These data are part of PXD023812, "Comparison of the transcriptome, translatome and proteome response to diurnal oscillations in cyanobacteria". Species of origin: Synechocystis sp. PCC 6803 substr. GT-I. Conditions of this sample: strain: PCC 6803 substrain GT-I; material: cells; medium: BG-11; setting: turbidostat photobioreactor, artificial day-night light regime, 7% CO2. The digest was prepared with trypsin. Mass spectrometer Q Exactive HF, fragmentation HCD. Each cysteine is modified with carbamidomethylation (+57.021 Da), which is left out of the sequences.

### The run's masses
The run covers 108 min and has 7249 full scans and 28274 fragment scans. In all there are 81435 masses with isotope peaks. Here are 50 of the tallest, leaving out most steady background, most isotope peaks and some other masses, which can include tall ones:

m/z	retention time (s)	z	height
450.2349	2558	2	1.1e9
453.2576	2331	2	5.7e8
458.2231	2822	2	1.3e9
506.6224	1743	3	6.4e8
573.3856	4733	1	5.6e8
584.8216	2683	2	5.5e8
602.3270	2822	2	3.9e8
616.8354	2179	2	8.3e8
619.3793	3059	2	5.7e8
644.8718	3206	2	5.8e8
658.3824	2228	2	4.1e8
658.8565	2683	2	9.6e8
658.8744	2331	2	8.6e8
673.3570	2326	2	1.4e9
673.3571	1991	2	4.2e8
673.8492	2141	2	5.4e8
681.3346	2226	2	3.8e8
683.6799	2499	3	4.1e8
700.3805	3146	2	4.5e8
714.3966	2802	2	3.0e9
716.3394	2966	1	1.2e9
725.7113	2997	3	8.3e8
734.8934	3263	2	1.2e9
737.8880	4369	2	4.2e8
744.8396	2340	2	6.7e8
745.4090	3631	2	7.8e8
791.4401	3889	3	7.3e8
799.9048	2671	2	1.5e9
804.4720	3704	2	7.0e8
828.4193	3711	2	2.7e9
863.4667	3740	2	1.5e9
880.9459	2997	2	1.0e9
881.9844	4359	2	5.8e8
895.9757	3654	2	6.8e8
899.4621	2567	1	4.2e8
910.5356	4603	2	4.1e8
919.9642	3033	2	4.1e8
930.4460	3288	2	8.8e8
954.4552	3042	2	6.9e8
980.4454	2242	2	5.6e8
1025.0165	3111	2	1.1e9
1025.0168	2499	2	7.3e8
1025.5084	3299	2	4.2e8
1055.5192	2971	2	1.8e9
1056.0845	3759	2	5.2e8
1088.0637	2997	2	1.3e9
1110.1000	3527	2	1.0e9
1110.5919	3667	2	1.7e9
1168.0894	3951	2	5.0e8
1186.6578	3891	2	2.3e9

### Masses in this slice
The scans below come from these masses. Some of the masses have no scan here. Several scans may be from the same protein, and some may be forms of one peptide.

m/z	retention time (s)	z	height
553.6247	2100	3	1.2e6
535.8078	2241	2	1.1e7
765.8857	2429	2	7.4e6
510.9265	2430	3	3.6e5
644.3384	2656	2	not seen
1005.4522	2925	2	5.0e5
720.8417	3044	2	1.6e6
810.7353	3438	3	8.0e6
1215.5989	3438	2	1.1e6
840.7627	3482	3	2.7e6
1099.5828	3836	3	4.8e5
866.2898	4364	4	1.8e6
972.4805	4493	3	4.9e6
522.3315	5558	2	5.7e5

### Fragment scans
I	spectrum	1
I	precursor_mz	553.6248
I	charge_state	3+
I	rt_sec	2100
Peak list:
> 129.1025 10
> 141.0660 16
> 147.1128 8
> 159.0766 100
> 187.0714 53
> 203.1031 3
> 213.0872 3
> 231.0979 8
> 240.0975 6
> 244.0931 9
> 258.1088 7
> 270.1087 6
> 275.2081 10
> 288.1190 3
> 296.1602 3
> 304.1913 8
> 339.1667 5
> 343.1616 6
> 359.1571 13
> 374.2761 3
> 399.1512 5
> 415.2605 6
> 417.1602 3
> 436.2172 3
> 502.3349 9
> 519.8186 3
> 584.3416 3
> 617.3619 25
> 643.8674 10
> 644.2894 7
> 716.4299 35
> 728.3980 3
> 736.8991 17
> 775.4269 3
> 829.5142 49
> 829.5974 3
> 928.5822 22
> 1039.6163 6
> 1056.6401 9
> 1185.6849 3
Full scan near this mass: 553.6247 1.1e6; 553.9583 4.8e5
Peptide: DAGETEQVIVDQVKK (firm)
Source protein: Triosephosphate isomerase (tpiA, Q59994)
Ions assigned: [(147.11, "y1"), (275.21, "y2"), (374.28, "y3"), (502.33, "y4"), (617.36, "y5"), (716.43, "y6"), (829.51, "y7"), (415.26, "y7^2"), (928.58, "y8"), (1056.64, "y9"), (1185.68, "y10"), (643.87, "y11^2"), (736.90, "y13^2"), (187.07, "b2"), (244.09, "b3"), (129.10, "y1-H2O"), (1039.62, "y9-NH3"), (519.82, "y9-H2O^2"), (584.34, "y10-H2O^2"), (159.08, "a2"), (203.10, "int(ET-CO)"), (213.09, "int(ET-H2O)"), (231.10, "int(ET)"), (240.10, "int(EQ-H2O)"), (258.11, "int(EQ)"), (270.11, "int(GET-H2O)"), (288.12, "int(GET)"), (343.16, "int(VDQ)"), (359.16, "int(TEQ)"), (417.16, "int(GETE)")]

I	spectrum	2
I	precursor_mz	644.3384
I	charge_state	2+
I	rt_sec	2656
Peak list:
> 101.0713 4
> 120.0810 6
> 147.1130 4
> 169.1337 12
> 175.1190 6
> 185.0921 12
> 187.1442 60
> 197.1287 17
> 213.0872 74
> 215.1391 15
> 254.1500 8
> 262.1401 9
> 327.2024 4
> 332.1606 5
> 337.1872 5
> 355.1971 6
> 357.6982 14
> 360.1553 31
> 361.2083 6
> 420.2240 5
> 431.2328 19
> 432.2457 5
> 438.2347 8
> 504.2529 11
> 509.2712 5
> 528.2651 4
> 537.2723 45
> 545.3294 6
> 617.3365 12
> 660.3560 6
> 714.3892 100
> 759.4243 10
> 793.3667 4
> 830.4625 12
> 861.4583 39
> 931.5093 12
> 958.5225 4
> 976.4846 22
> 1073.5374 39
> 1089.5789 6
Peptide: TLPDFPLSNQR (firm)
Source protein: Sll0413 protein (sll0413, Q55114)
Ions assigned: [(175.12, "y1"), (504.25, "y4"), (617.34, "y5"), (714.39, "y6"), (357.70, "y6^2"), (861.46, "y7"), (431.23, "y7^2"), (976.48, "y8"), (1073.54, "y9"), (537.27, "y9^2"), (215.14, "b2"), (528.27, "y9-H2O^2"), (197.13, "b2-H2O"), (187.14, "a2"), (185.09, "int(PD-CO)"), (213.09, "int(PD)"), (360.16, "int(PDF)"), (101.07, "immonium Q"), (120.08, "immonium F")]

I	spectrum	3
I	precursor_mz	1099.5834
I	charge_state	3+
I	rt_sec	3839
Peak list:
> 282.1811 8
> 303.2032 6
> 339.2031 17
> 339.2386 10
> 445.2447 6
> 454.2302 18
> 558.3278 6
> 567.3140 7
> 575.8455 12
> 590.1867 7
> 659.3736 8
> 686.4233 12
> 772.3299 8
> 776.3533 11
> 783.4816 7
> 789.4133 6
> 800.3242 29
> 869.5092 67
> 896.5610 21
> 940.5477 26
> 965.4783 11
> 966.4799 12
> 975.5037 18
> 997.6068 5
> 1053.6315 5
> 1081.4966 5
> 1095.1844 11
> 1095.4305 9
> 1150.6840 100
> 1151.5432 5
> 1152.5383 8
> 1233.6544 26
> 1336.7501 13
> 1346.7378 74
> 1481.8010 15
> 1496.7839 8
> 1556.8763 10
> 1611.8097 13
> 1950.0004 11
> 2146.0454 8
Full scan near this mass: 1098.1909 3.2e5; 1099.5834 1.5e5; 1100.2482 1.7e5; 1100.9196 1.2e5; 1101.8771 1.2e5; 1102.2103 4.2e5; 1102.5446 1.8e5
Peptide: SFDTPLKPYLAIPIQDCGEPLAPINLEGVK as its M+1 isotope (good)
Source protein: D-alanyl-D-alanine dipeptidase (ddpX, P74268)
Ions assigned: [(303.20, "y3"), (659.37, "y6"), (869.51, "y8"), (940.55, "y9"), (1053.63, "y10"), (1150.68, "y11"), (575.85, "y11^2"), (1336.75, "y13"), (1496.78, "y14"), (1611.81, "y15"), (1950.00, "y18"), (975.50, "y18^2"), (789.41, "b7"), (1233.65, "b11"), (1346.74, "b12"), (1556.88, "b14"), (2146.05, "b19"), (282.18, "int(AIP)"), (339.20, "int(PIQ)"), (339.24, "int(PLK)"), (445.24, "int(PYLA)"), (454.23, "int(PIQD)"), (558.33, "int(PYLAI)"), (567.31, "int(PINLE)")]

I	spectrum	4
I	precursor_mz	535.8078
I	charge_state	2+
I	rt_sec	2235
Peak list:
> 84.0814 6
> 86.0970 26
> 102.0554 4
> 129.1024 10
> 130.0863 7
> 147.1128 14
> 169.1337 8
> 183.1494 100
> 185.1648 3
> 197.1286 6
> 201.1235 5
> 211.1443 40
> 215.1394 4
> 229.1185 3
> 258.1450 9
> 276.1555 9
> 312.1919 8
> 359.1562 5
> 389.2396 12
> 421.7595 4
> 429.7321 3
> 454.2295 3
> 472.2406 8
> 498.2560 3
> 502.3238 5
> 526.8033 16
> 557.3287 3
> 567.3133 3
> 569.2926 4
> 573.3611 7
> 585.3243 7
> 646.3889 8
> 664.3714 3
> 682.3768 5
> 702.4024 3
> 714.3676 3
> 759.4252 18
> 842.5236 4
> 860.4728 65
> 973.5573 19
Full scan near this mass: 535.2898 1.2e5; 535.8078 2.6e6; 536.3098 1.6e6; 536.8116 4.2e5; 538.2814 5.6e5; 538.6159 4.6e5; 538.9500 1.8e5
Peptide: PLTGEALLEK (good)
Source protein: Sll0822 protein (sll0822, Q55432)
Ions assigned: [(147.11, "y1"), (276.16, "y2"), (389.24, "y3"), (502.32, "y4"), (573.36, "y5"), (702.40, "y6"), (759.43, "y7"), (860.47, "y8"), (973.56, "y9"), (211.14, "b2"), (312.19, "b3"), (498.26, "b5"), (569.29, "b6"), (682.38, "b7"), (129.10, "y1-H2O"), (130.09, "y1-NH3"), (258.15, "y2-H2O"), (664.37, "b7-H2O"), (183.15, "a2"), (526.80, "precursor-H2O^2"), (197.13, "int(LT-H2O)"), (215.14, "int(LT)"), (359.16, "int(TGEA)"), (84.08, "immonium K-NH3"), (86.10, "immonium L/I"), (102.06, "immonium E")]

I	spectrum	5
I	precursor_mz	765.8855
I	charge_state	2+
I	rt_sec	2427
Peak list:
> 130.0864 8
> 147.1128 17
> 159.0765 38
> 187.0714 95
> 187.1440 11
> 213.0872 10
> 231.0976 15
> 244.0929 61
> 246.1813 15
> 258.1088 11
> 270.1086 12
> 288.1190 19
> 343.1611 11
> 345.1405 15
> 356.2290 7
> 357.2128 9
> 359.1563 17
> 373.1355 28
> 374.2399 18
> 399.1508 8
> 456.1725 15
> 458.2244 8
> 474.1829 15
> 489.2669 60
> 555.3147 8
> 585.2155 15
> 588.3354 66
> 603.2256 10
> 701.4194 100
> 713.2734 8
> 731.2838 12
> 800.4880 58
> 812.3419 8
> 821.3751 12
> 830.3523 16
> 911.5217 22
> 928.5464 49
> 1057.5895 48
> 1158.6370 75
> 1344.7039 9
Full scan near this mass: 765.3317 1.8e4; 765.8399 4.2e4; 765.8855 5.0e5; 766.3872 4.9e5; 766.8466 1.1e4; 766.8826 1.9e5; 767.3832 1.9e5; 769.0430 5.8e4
Relative to scan 1, this peptide measures about 128.10 Da lighter. The peaks in common include scan 1's b2, b3 and y1. Moved by the same mass: scan 1's y3 to 246.18 (y2 here), y4 to 374.24 (y3 here), y5 to 489.27 (y4 here), y6 to 588.34 (y5 here), y7 to 701.42 (y6 here).
Peptide: DAGETEQVIVDQVK (firm)
Source protein: Triosephosphate isomerase (tpiA, Q59994)
Ions assigned: [(147.11, "y1"), (246.18, "y2"), (374.24, "y3"), (489.27, "y4"), (588.34, "y5"), (701.42, "y6"), (800.49, "y7"), (928.55, "y8"), (1057.59, "y9"), (1158.64, "y10"), (1344.70, "y12"), (187.07, "b2"), (244.09, "b3"), (373.14, "b4"), (474.18, "b5"), (603.23, "b6"), (731.28, "b7"), (830.35, "b8"), (130.09, "y1-NH3"), (356.23, "y3-H2O"), (357.21, "y3-NH3"), (911.52, "y8-NH3"), (456.17, "b5-H2O"), (585.22, "b6-H2O"), (713.27, "b7-H2O"), (812.34, "b8-H2O"), (159.08, "a2"), (345.14, "a4"), (213.09, "int(ET-H2O)"), (231.10, "int(ET)"), (258.11, "int(EQ)"), (270.11, "int(GET-H2O)"), (288.12, "int(GET)"), (343.16, "int(VDQ)"), (359.16, "int(TEQ)"), (458.22, "int(TEQV)")]

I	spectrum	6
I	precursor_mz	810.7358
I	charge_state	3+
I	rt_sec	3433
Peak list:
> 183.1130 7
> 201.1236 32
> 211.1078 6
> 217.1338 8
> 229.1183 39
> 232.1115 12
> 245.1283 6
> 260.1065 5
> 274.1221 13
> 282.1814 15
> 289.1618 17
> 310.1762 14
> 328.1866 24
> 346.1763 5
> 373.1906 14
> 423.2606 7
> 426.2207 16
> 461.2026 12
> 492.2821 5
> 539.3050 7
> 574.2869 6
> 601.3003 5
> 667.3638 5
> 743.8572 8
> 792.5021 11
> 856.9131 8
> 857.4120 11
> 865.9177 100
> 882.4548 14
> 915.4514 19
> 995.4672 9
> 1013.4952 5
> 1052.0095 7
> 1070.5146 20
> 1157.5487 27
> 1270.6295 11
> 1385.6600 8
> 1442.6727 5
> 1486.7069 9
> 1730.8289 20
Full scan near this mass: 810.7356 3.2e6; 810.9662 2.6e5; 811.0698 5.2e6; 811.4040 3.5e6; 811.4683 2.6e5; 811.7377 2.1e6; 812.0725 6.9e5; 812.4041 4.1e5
Peptide: EVVLCVPFTDLSGMSQQLHGGR (firm)
Source protein: Triosephosphate isomerase (tpiA, Q59994)
Ions assigned: [(289.16, "y3"), (426.22, "y4"), (539.31, "y5"), (667.36, "y6"), (882.45, "y8"), (1013.50, "y9"), (1070.51, "y10"), (1157.55, "y11"), (1270.63, "y12"), (1385.66, "y13"), (1486.71, "y14"), (743.86, "y14^2"), (1730.83, "y16"), (865.92, "y16^2"), (915.45, "y17^2"), (995.47, "y18^2"), (1052.01, "y19^2"), (229.12, "b2"), (328.19, "b3"), (601.30, "b5"), (856.91, "y16-H2O^2"), (857.41, "y16-NH3^2"), (211.11, "b2-H2O"), (310.18, "b3-H2O"), (423.26, "b4-H2O"), (201.12, "a2"), (217.13, "int(PF-CO)"), (232.11, "int(CV-CO)"), (245.13, "int(PF)"), (260.11, "int(CV)"), (274.12, "int(LC)"), (346.18, "int(PFT)"), (373.19, "int(VLC)"), (461.20, "int(PFTD)"), (574.29, "int(PFTDL)")]

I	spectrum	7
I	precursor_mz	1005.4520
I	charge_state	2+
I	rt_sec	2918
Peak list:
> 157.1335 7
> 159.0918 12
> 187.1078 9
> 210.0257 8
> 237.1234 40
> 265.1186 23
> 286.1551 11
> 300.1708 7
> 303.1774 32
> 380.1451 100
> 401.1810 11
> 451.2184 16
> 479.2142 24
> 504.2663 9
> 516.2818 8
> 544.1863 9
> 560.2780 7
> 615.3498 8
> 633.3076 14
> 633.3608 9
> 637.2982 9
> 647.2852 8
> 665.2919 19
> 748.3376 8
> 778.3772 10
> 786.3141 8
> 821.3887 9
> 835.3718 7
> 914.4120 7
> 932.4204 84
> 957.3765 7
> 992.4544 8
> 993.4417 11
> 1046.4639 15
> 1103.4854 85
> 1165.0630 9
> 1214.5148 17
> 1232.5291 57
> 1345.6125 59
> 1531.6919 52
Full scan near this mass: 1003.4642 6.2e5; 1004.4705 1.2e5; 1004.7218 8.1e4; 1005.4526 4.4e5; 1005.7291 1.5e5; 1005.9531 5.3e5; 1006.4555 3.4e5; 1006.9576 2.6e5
Peptide: TYDVWLEGNPSDEDLEK (firm)
Source protein: Uncharacterized RNA pseudouridine synthase slr0361 (slr0361, Q55578)
Ions assigned: [(504.27, "y4"), (633.31, "y5"), (748.34, "y6"), (835.37, "y7"), (932.42, "y8"), (1046.46, "y9"), (1103.49, "y10"), (1232.53, "y11"), (1345.61, "y12"), (1531.69, "y13"), (265.12, "b2"), (380.15, "b3"), (479.21, "b4"), (665.29, "b5"), (778.38, "b6"), (914.41, "y8-H2O"), (1214.51, "y11-H2O"), (647.29, "b5-H2O"), (237.12, "a2"), (451.22, "a4"), (637.30, "a5"), (286.16, "int(VW)"), (300.17, "int(WL)"), (401.18, "int(DVW)"), (544.19, "int(PSDED)"), (159.09, "immonium W")]

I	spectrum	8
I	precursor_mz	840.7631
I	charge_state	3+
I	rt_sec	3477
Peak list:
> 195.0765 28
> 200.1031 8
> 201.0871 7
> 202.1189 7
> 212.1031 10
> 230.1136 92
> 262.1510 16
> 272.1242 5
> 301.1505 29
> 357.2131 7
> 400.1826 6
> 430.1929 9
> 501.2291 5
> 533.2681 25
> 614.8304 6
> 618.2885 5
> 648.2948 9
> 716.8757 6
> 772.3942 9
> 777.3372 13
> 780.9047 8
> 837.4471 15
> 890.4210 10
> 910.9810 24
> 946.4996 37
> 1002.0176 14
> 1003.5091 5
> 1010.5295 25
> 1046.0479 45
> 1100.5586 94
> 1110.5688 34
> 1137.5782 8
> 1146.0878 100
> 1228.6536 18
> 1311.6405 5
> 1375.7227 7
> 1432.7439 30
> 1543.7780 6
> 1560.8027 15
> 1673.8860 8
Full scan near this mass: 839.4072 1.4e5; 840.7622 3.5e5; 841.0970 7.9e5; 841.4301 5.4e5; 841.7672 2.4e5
Peptide: TQAEAQAFLQGFKPLIEDAAESR (firm)
Source protein: Triosephosphate isomerase (tpiA, Q59994)
Ions assigned: [(262.15, "y2"), (533.27, "y5"), (648.29, "y6"), (777.34, "y7"), (890.42, "y8"), (1003.51, "y9"), (1100.56, "y10"), (1228.65, "y11"), (614.83, "y11^2"), (1375.72, "y12"), (1432.74, "y13"), (716.88, "y13^2"), (1560.80, "y14"), (780.90, "y14^2"), (1673.89, "y15"), (837.45, "y15^2"), (910.98, "y16^2"), (946.50, "y17^2"), (1010.53, "y18^2"), (1046.05, "y19^2"), (1110.57, "y20^2"), (1146.09, "y21^2"), (230.11, "b2"), (301.15, "b3"), (430.19, "b4"), (501.23, "b5"), (1543.78, "y14-NH3"), (772.39, "y14-NH3^2"), (1002.02, "y18-NH3^2"), (1137.58, "y21-NH3^2"), (212.10, "b2-H2O"), (202.12, "a2"), (200.10, "int(QA)"), (201.09, "int(AE)"), (272.12, "int(AEA)"), (400.18, "int(QAEA)")]

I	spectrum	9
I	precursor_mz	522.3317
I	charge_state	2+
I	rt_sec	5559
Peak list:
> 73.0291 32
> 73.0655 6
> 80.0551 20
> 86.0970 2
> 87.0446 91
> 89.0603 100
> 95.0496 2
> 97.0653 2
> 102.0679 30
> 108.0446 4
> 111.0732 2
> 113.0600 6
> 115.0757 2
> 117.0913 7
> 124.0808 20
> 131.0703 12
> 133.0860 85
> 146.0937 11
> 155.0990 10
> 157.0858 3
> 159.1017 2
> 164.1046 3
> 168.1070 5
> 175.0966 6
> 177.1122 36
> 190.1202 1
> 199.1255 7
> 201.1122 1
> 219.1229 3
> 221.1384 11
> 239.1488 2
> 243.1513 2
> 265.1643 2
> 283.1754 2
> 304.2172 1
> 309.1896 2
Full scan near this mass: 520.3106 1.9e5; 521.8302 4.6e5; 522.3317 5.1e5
Peptide: no confident match

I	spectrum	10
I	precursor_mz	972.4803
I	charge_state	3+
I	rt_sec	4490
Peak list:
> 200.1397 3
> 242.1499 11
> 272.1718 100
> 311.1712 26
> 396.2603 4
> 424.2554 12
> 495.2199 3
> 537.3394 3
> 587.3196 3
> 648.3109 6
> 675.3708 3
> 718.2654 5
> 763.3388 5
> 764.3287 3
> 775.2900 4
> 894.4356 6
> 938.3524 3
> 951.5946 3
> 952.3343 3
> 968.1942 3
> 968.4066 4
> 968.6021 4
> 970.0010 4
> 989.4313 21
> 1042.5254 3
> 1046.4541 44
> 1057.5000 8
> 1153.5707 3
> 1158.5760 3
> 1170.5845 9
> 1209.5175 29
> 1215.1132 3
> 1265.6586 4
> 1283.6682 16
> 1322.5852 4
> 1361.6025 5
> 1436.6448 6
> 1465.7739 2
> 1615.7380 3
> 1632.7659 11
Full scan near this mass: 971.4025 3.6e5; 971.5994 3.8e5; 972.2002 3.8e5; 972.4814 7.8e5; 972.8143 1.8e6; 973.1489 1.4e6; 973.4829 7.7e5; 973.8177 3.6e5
Peptide: LQYGFN[Deamidated]GIYLLPVNLYGPEDNFDPR (fair)
Source protein: GDP-L-fucose synthase (fcl, P72585), if the peptide is right
Ions assigned: [(272.17, "y2"), (648.31, "y5"), (763.34, "y6"), (989.43, "y8"), (495.22, "y8^2"), (1046.45, "y9"), (1209.52, "y10"), (1436.64, "y12"), (1632.77, "y14"), (242.15, "b2"), (894.44, "b8"), (1057.50, "b9"), (1170.58, "b10"), (1283.67, "b11"), (1615.74, "y14-NH3"), (764.33, "b7-NH3"), (1265.66, "b11-H2O"), (311.17, "int(PVN)"), (424.26, "int(LPVN)"), (587.32, "int(PVNLY)"), (718.27, "int(PEDNFD)")]

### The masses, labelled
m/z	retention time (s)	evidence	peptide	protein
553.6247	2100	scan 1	DAGETEQVIVDQVKK	tpiA
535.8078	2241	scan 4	PLTGEALLEK	Sll0822 protein (Q55432)
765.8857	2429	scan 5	DAGETEQVIVDQVK	tpiA
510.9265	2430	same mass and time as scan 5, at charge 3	DAGETEQVIVDQVK	tpiA
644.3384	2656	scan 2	TLPDFPLSNQR	Sll0413 protein (Q55114)
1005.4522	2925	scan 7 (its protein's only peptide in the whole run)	TYDVWLEGNPSDEDLEK	slr0361 (rests on one peptide)
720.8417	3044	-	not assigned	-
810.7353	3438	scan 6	EVVLCVPFTDLSGMSQQLHGGR	tpiA
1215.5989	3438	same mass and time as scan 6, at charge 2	EVVLCVPFTDLSGMSQQLHGGR	tpiA
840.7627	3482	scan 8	TQAEAQAFLQGFKPLIEDAAESR	tpiA
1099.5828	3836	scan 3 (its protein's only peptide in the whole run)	SFDTPLKPYLAIPIQDCGEPLAPINLEGVK as its M+1 isotope	ddpX (rests on one peptide)
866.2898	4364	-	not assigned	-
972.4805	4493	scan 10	LQYGFN[Deamidated]GIYLLPVNLYGPEDNFDPR (uncertain)	fcl, if the peptide is right
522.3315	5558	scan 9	not assigned	-

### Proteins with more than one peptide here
- Scans 1, 5, 6 and 8: 4 peptides of Triosephosphate isomerase (tpiA, Q59994). These scans cover residues 15-59 and 136-150 of its 242 residues.